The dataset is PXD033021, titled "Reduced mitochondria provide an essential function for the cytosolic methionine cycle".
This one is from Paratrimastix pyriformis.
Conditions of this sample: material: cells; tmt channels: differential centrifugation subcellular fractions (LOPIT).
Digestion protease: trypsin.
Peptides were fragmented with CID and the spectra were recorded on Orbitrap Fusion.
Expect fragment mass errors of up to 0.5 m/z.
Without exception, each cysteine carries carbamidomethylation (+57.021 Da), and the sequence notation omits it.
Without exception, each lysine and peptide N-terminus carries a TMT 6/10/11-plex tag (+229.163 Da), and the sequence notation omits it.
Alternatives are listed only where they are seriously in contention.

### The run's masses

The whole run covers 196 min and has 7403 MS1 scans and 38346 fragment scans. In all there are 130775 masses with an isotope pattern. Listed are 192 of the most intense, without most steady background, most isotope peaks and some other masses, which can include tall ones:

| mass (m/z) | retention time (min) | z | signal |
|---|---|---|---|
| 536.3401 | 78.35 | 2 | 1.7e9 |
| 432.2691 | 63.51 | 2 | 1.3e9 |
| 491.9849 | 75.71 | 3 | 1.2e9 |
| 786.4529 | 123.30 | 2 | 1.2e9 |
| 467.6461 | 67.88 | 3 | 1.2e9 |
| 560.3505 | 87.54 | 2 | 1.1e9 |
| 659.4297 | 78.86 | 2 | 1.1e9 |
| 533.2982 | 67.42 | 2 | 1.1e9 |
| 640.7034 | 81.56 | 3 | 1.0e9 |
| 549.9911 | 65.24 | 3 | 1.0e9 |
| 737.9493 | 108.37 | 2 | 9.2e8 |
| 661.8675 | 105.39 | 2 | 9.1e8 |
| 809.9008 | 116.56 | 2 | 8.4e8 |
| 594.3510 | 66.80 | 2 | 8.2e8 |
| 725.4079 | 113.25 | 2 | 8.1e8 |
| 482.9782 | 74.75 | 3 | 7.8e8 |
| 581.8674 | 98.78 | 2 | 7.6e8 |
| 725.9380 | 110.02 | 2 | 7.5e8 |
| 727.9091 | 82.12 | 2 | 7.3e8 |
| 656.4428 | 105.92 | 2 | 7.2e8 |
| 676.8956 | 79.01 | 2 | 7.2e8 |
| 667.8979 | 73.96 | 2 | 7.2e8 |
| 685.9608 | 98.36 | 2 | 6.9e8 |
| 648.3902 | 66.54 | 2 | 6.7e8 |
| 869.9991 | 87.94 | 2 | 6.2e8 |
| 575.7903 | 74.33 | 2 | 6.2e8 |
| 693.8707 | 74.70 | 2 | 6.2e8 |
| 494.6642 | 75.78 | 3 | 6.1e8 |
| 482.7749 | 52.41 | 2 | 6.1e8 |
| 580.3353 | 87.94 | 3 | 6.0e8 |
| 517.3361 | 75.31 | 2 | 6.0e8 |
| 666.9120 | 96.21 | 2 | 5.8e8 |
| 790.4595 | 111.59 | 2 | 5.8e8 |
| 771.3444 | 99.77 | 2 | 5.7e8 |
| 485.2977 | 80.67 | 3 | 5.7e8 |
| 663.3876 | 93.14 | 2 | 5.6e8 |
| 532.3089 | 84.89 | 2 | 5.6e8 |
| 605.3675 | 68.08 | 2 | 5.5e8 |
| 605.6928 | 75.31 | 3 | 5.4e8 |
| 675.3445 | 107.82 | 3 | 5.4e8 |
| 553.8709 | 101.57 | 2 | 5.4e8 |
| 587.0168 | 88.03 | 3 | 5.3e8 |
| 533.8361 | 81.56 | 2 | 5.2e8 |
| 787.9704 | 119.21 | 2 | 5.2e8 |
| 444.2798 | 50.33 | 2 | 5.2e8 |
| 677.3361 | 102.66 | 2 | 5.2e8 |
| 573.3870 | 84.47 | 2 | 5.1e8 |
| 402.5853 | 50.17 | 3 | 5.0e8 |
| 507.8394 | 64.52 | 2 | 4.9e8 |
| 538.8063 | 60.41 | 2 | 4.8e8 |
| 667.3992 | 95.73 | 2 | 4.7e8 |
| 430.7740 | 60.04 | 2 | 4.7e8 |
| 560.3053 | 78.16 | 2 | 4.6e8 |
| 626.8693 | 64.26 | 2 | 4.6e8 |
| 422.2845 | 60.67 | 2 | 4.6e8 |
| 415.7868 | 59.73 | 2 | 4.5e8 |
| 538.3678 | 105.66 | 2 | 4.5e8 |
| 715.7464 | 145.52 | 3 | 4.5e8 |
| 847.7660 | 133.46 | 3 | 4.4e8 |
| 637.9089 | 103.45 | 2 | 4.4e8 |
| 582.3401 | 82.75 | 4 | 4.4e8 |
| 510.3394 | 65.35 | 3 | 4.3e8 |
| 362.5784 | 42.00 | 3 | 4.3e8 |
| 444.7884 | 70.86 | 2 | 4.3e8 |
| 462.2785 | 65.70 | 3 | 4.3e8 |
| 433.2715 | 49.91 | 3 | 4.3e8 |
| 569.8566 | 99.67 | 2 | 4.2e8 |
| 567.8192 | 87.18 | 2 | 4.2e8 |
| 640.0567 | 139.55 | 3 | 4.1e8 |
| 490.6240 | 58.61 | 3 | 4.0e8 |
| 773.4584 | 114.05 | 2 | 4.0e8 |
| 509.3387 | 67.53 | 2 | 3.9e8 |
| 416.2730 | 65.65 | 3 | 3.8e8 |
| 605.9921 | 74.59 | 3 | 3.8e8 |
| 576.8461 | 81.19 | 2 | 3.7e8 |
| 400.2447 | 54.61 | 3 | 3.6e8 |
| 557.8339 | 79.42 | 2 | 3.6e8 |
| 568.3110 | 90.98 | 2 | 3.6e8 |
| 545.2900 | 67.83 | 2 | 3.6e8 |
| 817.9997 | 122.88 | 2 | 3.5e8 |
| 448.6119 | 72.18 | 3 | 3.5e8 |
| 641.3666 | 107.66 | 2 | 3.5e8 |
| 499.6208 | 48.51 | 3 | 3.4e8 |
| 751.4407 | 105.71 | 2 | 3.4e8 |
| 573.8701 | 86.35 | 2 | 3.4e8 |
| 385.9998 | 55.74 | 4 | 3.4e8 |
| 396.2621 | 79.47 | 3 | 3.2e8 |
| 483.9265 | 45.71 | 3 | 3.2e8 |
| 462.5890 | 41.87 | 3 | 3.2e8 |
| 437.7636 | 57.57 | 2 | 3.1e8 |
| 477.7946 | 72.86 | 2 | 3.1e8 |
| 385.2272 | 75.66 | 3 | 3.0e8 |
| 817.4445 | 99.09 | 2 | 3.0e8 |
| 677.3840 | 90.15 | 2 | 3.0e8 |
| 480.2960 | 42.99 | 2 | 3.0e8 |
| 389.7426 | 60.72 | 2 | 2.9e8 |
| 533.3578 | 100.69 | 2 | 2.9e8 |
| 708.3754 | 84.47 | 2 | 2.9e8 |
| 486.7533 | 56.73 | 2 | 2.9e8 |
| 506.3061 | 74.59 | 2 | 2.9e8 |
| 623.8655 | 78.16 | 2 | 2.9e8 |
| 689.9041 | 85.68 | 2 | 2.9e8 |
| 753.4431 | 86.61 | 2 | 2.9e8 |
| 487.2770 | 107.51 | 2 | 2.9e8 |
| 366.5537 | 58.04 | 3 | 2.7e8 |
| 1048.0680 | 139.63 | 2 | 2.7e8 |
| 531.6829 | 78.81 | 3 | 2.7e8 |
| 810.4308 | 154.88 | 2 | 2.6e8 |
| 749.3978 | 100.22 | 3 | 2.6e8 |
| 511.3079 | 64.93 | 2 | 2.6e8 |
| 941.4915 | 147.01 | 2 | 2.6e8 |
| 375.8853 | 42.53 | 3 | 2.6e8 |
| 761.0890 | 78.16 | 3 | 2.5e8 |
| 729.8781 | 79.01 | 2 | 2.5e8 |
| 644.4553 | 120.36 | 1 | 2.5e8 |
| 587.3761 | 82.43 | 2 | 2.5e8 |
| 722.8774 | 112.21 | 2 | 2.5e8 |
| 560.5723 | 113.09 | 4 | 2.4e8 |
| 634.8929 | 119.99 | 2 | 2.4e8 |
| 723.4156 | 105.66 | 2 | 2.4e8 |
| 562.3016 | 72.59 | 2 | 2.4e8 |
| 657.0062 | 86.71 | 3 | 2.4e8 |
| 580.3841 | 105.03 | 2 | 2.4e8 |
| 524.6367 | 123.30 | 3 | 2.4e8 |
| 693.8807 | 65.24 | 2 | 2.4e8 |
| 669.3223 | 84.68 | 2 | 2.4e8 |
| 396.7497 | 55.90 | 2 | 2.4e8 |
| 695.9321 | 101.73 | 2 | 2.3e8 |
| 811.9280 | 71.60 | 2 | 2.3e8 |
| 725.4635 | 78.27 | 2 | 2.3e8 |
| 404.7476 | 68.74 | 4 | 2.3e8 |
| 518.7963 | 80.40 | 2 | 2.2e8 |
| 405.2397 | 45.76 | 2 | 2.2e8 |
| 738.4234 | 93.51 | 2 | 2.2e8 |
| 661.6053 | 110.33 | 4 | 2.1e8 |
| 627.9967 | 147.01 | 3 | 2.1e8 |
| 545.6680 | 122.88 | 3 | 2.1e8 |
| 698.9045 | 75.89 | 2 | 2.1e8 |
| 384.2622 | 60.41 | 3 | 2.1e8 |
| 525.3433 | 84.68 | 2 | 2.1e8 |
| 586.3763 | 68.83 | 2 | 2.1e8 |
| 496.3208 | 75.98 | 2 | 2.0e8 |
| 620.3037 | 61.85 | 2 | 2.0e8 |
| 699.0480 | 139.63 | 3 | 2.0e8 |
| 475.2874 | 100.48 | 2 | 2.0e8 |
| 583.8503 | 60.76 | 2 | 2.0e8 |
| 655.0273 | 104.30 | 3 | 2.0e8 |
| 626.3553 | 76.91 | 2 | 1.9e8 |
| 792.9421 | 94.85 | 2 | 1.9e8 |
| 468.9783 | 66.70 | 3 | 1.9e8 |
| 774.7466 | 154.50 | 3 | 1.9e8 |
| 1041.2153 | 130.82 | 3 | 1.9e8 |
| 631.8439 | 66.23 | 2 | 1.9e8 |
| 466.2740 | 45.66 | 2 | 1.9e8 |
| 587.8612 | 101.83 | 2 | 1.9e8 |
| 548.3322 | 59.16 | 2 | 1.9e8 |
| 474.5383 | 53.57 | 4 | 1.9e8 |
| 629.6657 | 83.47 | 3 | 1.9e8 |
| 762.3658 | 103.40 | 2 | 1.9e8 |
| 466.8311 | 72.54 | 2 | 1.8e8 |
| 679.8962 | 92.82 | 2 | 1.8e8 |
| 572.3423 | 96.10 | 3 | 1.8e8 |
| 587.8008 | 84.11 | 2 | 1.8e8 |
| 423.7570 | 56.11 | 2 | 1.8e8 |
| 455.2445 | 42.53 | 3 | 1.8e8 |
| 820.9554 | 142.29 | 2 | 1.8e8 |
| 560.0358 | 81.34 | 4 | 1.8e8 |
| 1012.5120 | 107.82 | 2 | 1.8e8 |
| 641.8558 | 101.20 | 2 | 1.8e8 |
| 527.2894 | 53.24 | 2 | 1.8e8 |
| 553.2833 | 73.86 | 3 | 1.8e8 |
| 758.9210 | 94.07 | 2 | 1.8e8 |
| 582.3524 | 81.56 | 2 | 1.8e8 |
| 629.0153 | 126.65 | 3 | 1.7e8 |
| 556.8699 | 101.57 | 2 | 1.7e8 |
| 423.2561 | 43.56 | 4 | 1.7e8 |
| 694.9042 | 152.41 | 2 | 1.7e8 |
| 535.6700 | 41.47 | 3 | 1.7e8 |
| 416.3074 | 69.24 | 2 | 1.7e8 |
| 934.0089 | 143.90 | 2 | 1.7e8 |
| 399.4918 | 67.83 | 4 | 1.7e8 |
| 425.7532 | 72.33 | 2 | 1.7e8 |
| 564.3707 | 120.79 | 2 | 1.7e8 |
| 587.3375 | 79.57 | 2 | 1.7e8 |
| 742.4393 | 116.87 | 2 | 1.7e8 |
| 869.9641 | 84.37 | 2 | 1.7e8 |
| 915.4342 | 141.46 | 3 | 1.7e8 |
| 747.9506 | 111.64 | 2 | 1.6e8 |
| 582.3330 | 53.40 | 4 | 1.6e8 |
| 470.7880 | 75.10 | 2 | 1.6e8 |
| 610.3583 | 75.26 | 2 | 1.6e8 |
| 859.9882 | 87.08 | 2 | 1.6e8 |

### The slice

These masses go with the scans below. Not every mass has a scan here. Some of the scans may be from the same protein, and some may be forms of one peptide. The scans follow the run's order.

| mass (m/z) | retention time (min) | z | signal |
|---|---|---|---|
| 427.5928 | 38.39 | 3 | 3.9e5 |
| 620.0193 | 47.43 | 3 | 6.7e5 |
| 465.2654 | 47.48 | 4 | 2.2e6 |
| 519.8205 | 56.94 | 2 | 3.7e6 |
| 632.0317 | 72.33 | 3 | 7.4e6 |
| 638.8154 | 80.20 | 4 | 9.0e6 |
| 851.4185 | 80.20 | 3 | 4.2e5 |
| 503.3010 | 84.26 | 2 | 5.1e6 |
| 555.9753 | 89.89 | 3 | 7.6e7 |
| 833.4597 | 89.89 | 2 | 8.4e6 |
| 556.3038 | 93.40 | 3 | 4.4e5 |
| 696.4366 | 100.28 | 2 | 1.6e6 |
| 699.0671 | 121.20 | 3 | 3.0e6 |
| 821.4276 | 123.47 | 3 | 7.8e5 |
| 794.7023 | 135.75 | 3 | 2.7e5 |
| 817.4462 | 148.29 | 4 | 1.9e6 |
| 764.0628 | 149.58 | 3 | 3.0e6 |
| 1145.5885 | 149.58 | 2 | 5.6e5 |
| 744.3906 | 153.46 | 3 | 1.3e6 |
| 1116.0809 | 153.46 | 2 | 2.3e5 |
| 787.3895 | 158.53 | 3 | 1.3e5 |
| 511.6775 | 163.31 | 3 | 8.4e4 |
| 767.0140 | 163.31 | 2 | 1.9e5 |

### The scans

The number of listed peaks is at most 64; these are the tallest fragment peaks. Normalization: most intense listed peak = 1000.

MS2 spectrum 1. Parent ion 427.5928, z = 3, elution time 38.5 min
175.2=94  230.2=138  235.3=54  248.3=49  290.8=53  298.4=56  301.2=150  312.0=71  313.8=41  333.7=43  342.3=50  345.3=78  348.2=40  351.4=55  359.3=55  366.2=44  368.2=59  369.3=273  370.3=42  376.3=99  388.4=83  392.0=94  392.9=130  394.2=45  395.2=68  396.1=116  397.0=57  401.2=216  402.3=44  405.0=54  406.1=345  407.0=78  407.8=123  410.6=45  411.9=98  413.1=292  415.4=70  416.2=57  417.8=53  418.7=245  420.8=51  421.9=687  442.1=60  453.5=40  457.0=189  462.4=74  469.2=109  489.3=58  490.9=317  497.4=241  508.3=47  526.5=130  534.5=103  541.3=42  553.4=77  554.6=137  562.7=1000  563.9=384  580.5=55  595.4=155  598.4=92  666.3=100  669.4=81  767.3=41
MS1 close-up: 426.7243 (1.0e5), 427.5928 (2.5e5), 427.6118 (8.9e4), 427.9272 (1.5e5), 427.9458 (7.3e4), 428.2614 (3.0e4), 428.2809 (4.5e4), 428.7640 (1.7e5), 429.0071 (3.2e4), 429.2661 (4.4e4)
Best candidate: APVTASRPPR (prob. 95%)
Assignments:
175.2	y1
301.2	b1
342.3	y6++
369.3	y3
392.9	y7++
421.9	precursor-H2O+++
457.0	b7++
490.9	y9++
497.4	b3
598.4	b4
669.4	b5

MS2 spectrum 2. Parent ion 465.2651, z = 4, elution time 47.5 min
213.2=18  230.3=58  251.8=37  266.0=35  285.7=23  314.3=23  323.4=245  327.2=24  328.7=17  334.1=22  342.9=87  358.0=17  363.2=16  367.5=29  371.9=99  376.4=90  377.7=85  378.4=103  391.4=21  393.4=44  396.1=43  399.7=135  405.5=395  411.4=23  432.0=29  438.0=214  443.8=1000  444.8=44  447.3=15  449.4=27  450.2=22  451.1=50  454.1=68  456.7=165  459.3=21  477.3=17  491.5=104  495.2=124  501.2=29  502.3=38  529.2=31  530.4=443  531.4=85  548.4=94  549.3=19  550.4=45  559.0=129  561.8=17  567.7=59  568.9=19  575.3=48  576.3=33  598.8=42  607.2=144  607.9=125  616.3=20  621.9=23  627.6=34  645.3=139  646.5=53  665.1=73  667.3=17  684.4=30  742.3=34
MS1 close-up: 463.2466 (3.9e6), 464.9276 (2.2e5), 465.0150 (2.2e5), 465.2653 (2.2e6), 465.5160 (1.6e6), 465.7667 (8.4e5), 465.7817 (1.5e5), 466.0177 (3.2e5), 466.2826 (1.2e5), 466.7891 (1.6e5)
Best candidate: YHPDKNPGDK (prob. 99%)
Assignments:
323.4	y4++
371.9	b4++ or y5-NH3++
376.4	y1
393.4	b1
405.5	b6+++
438.0	b7+++ or y8-H2O+++
443.8	y8+++
456.7	b8+++
491.5	y2
495.2	b9+++
530.4	b2
531.4	b2 isotope
548.4	y3
549.3	y3 isotope
559.0	y6++
607.2	b6++ or y7-H2O++
645.3	y4
646.5	y4 isotope
665.1	y8++

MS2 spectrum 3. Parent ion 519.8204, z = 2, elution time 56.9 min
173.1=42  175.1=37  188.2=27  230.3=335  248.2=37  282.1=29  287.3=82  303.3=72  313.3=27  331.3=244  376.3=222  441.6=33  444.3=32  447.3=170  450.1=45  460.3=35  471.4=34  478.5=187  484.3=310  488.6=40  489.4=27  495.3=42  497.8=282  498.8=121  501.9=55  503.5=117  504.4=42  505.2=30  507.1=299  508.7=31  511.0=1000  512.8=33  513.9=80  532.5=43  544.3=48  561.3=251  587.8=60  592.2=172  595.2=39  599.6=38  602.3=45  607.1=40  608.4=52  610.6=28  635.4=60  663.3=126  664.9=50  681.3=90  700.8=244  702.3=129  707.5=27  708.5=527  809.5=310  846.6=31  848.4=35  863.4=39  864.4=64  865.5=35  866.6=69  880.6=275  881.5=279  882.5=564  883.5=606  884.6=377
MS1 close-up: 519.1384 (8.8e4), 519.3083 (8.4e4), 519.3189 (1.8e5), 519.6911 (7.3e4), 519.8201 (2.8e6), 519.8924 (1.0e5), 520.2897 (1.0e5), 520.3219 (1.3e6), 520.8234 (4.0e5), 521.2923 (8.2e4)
Best candidate: unassigned

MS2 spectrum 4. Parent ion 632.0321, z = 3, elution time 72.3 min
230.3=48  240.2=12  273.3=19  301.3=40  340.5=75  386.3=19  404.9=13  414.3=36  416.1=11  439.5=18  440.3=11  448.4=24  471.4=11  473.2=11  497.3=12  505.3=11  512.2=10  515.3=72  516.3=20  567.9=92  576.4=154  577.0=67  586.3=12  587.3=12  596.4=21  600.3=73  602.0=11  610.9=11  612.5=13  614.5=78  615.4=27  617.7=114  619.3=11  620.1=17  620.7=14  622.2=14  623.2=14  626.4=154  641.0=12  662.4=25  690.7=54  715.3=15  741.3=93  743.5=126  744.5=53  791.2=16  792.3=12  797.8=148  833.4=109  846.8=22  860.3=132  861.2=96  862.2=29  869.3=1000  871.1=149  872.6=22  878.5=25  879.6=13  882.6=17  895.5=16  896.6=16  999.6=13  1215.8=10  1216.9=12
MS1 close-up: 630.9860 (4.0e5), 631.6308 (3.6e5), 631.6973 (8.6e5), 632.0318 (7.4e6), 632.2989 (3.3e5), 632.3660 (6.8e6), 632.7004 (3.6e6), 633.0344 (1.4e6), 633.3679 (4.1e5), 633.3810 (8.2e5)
Best candidate: ALTVEQQSEFKR (prob. 99%)
Assignments:
301.3	b1
340.5	y3++
414.3	b2
448.4	y5++
576.4	y7++
596.4	b4-H2O
614.5	b4
615.4	b4 isotope
626.4	precursor-H2O+++
662.4	y3-NH3
690.7	y9++
741.3	y10++
743.5	b5
744.5	b5 isotope
797.8	y11++
860.3	b11++
878.5	y5-NH3
879.6	y5-NH3 isotope
999.6	b7

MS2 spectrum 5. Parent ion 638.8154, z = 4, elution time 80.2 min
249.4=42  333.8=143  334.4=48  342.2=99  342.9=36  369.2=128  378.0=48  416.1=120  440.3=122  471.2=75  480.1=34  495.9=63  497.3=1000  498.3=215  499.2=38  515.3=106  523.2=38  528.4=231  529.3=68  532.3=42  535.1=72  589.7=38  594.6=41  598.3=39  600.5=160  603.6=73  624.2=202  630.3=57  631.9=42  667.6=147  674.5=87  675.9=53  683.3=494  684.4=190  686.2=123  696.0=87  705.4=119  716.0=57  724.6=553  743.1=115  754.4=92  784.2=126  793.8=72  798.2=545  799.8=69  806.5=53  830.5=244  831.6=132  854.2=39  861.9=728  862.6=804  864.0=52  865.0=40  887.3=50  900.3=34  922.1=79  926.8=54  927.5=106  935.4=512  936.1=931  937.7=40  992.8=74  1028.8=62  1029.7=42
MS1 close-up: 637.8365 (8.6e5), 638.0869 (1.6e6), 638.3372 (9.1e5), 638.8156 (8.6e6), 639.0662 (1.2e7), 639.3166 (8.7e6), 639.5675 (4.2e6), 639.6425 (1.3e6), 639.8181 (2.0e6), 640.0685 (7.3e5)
Best candidate: VAQPEANEHGAGGFQFWGAGHR (prob. 99%)
Assignments:
342.2	y6++
369.2	y3
440.3	y4
497.3	y5
498.3	y5 isotope
528.4	b3
529.3	b3 isotope
600.5	y17+++
631.9	b10++
667.6	b11++
674.5	y13++
683.3	y6
684.4	y6 isotope
696.0	b12++
724.6	b13++
743.1	y14++
754.4	b5
798.2	b14++
830.5	y7
831.6	y7 isotope
861.9	b15++
935.4	b16++

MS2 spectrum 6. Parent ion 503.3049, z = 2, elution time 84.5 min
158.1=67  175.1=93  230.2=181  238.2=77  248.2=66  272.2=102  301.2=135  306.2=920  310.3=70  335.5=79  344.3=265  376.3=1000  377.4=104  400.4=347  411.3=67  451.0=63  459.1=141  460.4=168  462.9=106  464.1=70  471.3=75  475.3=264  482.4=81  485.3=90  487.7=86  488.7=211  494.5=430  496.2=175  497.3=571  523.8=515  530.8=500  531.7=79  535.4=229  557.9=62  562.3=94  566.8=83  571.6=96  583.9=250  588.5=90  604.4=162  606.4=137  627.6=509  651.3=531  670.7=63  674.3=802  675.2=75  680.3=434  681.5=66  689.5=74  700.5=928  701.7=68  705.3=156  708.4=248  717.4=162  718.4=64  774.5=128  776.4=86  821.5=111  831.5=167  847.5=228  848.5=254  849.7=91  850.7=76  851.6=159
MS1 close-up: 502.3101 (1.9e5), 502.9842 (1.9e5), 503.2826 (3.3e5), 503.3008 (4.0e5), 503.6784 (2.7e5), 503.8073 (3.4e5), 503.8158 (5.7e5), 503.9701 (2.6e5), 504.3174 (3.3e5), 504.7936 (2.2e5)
Best candidate: AVFGLGGR (prob. 90%)
Assignments:
158.1	y1-NH3
175.1	y1
230.2	y5++
272.2	y3-NH3
301.2	b1
400.4	b2
459.1	y5
494.5	precursor-H2O++
604.4	b4
606.4	y6
689.5	a5
705.3	y7
717.4	b5
718.4	b5 isotope
774.5	b6
831.5	b7

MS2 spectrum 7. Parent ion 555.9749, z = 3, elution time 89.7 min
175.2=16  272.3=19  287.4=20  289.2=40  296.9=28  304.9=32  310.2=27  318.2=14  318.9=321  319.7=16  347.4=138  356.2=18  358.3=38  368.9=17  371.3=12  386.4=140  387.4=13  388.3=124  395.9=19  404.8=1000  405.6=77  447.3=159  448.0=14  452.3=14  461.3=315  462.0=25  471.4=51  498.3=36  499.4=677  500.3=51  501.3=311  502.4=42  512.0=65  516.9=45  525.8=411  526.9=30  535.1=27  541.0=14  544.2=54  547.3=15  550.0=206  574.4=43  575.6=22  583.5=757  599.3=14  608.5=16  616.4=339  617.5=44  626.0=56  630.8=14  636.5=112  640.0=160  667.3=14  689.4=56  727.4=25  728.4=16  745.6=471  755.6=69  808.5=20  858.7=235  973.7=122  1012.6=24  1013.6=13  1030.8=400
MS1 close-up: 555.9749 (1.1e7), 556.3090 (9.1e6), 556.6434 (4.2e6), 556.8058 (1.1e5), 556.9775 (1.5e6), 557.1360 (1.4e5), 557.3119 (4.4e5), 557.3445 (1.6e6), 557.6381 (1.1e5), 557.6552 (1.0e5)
Best candidate: GVIHGDLEDIVNR (prob. 99%)
Assignments:
287.4	b1
289.2	y2
318.9	b4++
347.4	b5++
358.3	a2
386.4	b2
387.4	b2 isotope
388.3	y3
404.8	b6++
461.3	b7++
471.4	a3
499.4	b3
500.3	b3 isotope
501.3	y4
502.4	y4 isotope
516.9	b8-H2O++
525.8	b8++
550.0	precursor-H2O+++
574.4	b9-H2O++
583.5	b9++
616.4	y5
617.5	y5 isotope
636.5	b4
640.0	b10++
689.4	b11++
745.6	y6
858.7	y7
973.7	y8
1012.6	y9-H2O
1013.6	y9-H2O isotope
1030.8	y9

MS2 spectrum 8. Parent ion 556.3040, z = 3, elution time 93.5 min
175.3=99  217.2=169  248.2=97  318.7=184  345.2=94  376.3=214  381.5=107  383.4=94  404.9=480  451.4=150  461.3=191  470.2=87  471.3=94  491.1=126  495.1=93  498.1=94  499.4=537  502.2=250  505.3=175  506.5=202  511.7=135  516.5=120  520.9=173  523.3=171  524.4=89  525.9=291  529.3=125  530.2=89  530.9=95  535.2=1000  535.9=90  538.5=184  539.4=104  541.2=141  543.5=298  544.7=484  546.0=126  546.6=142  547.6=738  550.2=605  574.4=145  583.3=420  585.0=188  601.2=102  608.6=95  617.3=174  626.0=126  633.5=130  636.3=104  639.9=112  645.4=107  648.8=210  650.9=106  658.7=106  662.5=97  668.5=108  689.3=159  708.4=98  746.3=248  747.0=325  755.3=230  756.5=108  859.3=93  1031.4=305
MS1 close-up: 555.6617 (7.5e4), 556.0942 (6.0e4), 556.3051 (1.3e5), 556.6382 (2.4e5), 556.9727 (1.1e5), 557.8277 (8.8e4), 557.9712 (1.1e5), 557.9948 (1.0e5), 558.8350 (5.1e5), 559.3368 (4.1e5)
Compared with scan 7, this peptide measures about 0.99 Da heavier. Recurring here: scan 7's b3, b4, b4++, b6++, b8++, b9++, b10++ and b11++.
Best candidate: GVIHGDLEDIVN(+0.98)R (prob. 99%)
Assignments:
318.7	b4++
404.9	b6++
471.3	a3
499.4	b3
502.2	y4
516.5	y9++
525.9	b8++
550.2	precursor-H2O+++
574.4	b9-H2O++
583.3	b9++
585.0	y10++
617.3	y5
636.3	b4
639.9	b10++
689.3	b11++
746.3	y6
747.0	b12++
859.3	y7
1031.4	y9

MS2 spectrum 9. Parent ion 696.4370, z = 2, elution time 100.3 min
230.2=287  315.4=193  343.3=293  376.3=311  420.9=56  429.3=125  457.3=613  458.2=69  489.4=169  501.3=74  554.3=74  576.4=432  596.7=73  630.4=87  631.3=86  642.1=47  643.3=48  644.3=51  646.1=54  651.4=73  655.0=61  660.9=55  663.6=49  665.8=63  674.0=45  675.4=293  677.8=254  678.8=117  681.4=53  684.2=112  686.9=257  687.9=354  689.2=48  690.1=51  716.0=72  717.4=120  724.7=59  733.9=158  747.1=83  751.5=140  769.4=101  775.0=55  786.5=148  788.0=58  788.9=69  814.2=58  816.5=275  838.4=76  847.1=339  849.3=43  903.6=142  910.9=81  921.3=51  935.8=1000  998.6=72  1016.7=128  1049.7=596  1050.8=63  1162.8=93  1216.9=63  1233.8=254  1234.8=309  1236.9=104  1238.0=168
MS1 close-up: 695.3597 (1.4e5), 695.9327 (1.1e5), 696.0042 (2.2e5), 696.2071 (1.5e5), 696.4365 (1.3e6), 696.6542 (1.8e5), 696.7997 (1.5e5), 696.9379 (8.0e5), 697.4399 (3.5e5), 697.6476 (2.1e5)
Best candidate: LNPYVSIK (prob. 99%)
Assignments:
315.4	a1
343.3	b1
376.3	y1
429.3	a2
457.3	b2
458.2	b2 isotope
489.4	y2
554.3	b3
576.4	y3
675.4	y4
687.9	precursor-H2O++
717.4	b4
816.5	b5
838.4	y5
903.6	b6
935.8	y6
998.6	b7-H2O
1016.7	b7
1049.7	y7
1050.8	y7 isotope

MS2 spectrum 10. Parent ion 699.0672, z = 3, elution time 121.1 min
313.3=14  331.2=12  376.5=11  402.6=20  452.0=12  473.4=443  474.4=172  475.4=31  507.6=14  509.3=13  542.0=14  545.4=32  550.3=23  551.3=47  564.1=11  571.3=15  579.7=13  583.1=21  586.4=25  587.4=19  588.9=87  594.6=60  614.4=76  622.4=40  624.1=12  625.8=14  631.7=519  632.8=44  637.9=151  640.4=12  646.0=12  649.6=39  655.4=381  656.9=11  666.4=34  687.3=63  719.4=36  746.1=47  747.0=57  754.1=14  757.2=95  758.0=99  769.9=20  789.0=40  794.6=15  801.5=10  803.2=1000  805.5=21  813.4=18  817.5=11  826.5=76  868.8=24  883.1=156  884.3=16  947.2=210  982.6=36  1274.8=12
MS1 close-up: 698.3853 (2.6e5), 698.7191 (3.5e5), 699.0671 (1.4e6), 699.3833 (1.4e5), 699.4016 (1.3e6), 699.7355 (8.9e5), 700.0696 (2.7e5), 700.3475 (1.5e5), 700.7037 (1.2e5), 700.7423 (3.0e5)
Best candidate: RGDGLAYHQPITLLQAL (prob. 98%)
Assignments:
550.3	b8++
588.9	b14+++
614.4	b9++
631.7	b15+++
655.4	b16+++
719.4	b11++
826.5	b13++
868.8	y8
883.1	b14++
947.2	b15++
982.6	b16++

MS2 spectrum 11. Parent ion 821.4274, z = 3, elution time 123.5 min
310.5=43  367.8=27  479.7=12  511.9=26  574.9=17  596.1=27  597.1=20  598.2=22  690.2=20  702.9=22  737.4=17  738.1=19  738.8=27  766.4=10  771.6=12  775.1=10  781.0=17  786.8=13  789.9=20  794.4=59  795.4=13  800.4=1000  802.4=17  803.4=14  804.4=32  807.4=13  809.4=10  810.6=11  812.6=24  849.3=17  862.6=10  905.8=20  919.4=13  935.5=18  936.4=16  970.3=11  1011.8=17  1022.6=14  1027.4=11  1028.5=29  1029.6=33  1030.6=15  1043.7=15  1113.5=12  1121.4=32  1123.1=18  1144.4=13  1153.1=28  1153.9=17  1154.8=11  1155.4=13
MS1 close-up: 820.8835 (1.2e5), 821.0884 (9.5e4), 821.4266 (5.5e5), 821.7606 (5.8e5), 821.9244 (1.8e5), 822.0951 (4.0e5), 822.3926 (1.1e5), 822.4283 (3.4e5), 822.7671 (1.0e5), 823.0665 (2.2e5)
Best candidate: FM(+15.99)EIANAYEVLSDDSKR (prob. 90%)
Assignments:
310.5	y3++
367.8	y4++
804.4	y12-H2O++
905.8	y14++

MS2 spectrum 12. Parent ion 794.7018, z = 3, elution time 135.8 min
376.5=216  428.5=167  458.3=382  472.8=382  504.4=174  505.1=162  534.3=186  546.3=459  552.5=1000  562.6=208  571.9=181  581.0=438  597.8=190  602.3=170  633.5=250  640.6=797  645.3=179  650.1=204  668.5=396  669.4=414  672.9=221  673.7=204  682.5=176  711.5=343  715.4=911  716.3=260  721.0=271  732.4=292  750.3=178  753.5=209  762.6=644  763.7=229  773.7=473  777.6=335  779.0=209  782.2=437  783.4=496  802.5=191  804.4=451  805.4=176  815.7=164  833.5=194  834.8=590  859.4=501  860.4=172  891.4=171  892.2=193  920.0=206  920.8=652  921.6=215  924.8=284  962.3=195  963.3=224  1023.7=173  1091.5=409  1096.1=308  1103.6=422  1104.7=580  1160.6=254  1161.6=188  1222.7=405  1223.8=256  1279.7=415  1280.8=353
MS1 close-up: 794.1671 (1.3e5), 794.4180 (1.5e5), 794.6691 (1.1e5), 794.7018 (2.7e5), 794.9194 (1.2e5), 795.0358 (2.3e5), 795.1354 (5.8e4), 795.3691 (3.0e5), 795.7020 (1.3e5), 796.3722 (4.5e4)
Best candidate: DSLGAMSAEMGPFGSPCPWR (prob. 99%)
Assignments:
458.3	y3
552.5	y9++
571.9	y10-H2O++
581.0	y10++
602.3	b4
640.6	b11++
715.4	y5
716.3	y5 isotope
753.5	b13-H2O++
762.6	b13++
802.5	y6
804.4	b6
805.4	b6 isotope
834.8	b15++
859.4	y7
860.4	y7 isotope
963.3	b17++
1091.5	b9
1103.6	y9
1104.7	b19++
1160.6	y10
1161.6	y10 isotope
1222.7	b10
1223.8	b10 isotope
1279.7	b11
1280.8	b11 isotope

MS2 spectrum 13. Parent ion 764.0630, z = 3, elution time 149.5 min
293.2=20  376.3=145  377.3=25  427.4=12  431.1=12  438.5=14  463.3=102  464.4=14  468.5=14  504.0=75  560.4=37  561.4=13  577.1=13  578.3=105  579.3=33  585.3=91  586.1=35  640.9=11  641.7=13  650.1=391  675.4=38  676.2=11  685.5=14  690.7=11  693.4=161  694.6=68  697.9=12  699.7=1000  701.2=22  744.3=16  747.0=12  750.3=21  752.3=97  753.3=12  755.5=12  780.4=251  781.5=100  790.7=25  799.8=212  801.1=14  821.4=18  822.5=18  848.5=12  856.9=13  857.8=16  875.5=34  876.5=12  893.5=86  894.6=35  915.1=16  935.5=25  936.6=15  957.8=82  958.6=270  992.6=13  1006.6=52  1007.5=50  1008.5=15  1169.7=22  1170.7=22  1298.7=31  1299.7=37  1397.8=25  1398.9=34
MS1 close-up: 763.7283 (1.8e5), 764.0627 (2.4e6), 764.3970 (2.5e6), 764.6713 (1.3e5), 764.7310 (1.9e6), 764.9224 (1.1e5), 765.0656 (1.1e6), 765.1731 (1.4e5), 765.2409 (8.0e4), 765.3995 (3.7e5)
Best candidate: FMEIANAYEVLSDDSK (prob. 99%)
Assignments:
376.3	y1
377.3	b1
463.3	y2
464.4	y2 isotope
560.4	y3-H2O
561.4	y3-H2O isotope
578.3	y3
579.3	y3 isotope
585.3	b8++
650.1	b9++
675.4	y4-H2O
676.2	y4-H2O isotope
693.4	y4
694.6	y4 isotope
699.7	b10++
750.3	b4
780.4	y5
781.5	y5 isotope
790.7	b12-H2O++
799.8	b12++
875.5	y6-H2O
876.5	y6-H2O isotope
893.5	y6
894.6	y6 isotope
935.5	b6
936.6	b6 isotope
957.8	y15++ or b15++
1006.6	b7
1169.7	b8
1298.7	b9
1397.8	b10

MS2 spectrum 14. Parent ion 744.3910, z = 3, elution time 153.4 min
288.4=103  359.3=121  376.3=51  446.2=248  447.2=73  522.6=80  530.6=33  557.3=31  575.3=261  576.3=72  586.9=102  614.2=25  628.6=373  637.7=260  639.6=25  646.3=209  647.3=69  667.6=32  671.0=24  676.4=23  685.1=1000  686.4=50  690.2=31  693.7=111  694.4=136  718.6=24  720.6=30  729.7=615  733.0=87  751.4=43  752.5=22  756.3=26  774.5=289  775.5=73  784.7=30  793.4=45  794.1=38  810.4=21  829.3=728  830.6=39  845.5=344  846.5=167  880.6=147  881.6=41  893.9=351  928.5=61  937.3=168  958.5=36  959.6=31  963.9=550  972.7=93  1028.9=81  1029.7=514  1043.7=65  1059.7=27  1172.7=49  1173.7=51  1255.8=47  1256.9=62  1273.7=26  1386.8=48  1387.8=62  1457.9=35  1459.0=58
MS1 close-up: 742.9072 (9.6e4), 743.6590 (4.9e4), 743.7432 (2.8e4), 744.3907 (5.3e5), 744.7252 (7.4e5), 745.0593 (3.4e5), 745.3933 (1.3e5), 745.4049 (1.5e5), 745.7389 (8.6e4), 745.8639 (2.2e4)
Best candidate: GFGFIEYETLAQAESAIR (prob. 99%)
Assignments:
288.4	y2 or y5++
359.3	y3
446.2	y4
447.2	y4 isotope
522.6	b7++
530.6	y10++
557.3	y5-H2O
575.3	y5
576.3	y5 isotope
628.6	b9-H2O++
637.7	b9++
646.3	y6
647.3	y6 isotope
676.4	y12++
685.1	b10-H2O++
693.7	b10++
720.6	b11-H2O++
729.7	b11++
751.4	b5
752.5	b5 isotope
774.5	y7
775.5	y7 isotope
793.4	b12++
829.3	b13++
845.5	y8
846.5	y8 isotope
880.6	b6
881.6	b6 isotope
893.9	b14++
937.3	b15++
958.5	y9
963.9	b16-H2O++ or y17-H2O++
972.7	b16++
1028.9	b17++
1043.7	b7
1059.7	y10
1172.7	b8
1273.7	b9
1386.8	b10
1457.9	b11

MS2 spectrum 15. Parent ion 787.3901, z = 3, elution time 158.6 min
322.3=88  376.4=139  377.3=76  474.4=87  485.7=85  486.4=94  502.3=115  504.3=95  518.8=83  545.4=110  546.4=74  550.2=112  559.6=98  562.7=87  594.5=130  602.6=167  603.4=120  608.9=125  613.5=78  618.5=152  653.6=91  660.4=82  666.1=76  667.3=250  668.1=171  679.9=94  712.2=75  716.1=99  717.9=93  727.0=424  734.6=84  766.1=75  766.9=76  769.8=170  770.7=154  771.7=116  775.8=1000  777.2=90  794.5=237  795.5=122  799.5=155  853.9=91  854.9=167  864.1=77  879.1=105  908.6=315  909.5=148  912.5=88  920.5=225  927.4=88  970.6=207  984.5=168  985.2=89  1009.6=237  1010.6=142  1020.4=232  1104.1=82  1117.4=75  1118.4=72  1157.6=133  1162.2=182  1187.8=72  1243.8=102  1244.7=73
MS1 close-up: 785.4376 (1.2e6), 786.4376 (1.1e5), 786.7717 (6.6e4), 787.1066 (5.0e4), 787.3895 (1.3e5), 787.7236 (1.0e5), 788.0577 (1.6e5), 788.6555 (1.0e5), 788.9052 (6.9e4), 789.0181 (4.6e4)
Best candidate: QGSPAQ(+0.98)GGGFSFTNPFDIFR (prob. 65%); else Q(+0.98)GSPAQGGGFSFTNPFDIFR (prob. 20%)
Too few site-determining ions to place the modification firmly.
Assignments for the leading candidate:
322.3	y2
502.3	b3
550.2	y4 or b10-H2O++
559.6	b10++
613.5	y10-H2O++
717.9	b13-H2O++
727.0	b13++
794.5	y6
795.5	y6 isotope
799.5	b6
908.6	y7
909.5	y7 isotope
970.6	b9
1009.6	y8
1010.6	y8 isotope
1243.8	y10
1244.7	y10 isotope

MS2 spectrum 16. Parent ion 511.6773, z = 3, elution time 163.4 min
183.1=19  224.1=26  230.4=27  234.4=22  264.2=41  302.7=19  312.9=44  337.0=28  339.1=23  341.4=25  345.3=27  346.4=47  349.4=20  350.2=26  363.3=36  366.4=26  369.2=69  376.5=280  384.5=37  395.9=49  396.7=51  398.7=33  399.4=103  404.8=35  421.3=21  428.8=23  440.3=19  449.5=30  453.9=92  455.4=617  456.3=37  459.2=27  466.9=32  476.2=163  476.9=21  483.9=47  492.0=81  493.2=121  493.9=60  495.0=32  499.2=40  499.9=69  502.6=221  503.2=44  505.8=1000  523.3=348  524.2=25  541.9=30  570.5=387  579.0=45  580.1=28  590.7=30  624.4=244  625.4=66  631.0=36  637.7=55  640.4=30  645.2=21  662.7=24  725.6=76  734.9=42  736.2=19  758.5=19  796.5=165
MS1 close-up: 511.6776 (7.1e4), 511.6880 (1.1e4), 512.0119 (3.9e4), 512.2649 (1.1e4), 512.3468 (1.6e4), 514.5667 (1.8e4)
Best candidate: LVGLLALTFK (prob. 85%)
Assignments:
376.5	y1
455.4	b7++
499.2	b3
523.3	y2
524.2	y2 isotope
570.5	b9-H2O++
624.4	y3
625.4	y3 isotope
725.6	b5
796.5	b6

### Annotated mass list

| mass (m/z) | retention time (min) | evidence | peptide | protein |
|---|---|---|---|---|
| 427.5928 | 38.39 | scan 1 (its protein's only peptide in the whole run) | APVTASRPPR | Uncharacterized protein (A0ABQ8UM79) (rests on one peptide) |
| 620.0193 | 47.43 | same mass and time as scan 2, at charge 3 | YHPDKNPGDK | DnaJ shv (A0ABQ8UJH6) |
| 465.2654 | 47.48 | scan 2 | YHPDKNPGDK | DnaJ shv (A0ABQ8UJH6) |
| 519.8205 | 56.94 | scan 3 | no label | - |
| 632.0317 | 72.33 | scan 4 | ALTVEQQSEFKR | DnaJ shv (A0ABQ8UJH6) |
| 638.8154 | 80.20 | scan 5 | VAQPEANEHGAGGFQFWGAGHR | Derlin (A0ABQ8UH69) |
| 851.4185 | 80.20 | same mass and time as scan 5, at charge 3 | VAQPEANEHGAGGFQFWGAGHR | Derlin (A0ABQ8UH69) |
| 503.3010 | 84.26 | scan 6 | AVFGLGGR | Derlin (A0ABQ8UH69) |
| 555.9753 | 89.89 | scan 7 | GVIHGDLEDIVNR | Fe-hydrogenase (A0ABQ8UFD4) |
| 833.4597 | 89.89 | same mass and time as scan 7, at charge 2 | GVIHGDLEDIVNR | Fe-hydrogenase (A0ABQ8UFD4) |
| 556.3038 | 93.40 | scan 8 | GVIHGDLEDIVN(+0.98)R | Fe-hydrogenase (A0ABQ8UFD4) |
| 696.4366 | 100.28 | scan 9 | LNPYVSIK | Uncharacterized protein (A0ABQ8UYK7) |
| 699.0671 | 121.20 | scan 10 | RGDGLAYHQPITLLQAL | DnaJ shv (A0ABQ8UJH6) |
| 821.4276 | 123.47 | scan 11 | FM(+15.99)EIANAYEVLSDDSKR | DnaJ shv (A0ABQ8UJH6) |
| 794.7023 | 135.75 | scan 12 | DSLGAMSAEMGPFGSPCPWR | Uncharacterized protein (A0ABQ8UYK7) |
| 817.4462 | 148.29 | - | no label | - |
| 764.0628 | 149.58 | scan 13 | FMEIANAYEVLSDDSK | DnaJ shv (A0ABQ8UJH6) |
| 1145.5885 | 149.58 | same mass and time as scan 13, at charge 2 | FMEIANAYEVLSDDSK | DnaJ shv (A0ABQ8UJH6) |
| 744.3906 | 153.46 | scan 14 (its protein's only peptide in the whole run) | GFGFIEYETLAQAESAIR | Poly-U-binding factor 60kDa (A0ABQ8UUH5) (rests on one peptide) |
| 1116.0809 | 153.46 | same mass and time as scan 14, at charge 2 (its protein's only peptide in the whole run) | GFGFIEYETLAQAESAIR | Poly-U-binding factor 60kDa (A0ABQ8UUH5) (rests on one peptide) |
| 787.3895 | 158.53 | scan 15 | QGSPAQ(+0.98)GGGFSFTNPFDIFR (site uncertain) | DnaJ shv (A0ABQ8UJH6) |
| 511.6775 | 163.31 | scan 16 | LVGLLALTFK | Derlin (A0ABQ8UH69) |
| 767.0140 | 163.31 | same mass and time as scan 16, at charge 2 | LVGLLALTFK | Derlin (A0ABQ8UH69) |

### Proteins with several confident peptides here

- Scans 2, 4, 10, 11, 13 and 15: 6 peptides of DnaJ shv (PAPYR_5254, A0ABQ8UJH6). These scans cover residues 44-53, 59-75, 88-107, 257-273 and 332-343 of its 349 residues.
- Scans 5, 6 and 16: 3 peptides of Derlin (PAPYR_5556, A0ABQ8UH69). These scans cover residues 147-156 and 283-312 of its 317 residues.
- Scans 9 and 12: 2 peptides of Uncharacterized protein (PAPYR_1509, A0ABQ8UYK7). These scans cover residues 449-468 and 477-484 of its 646 residues.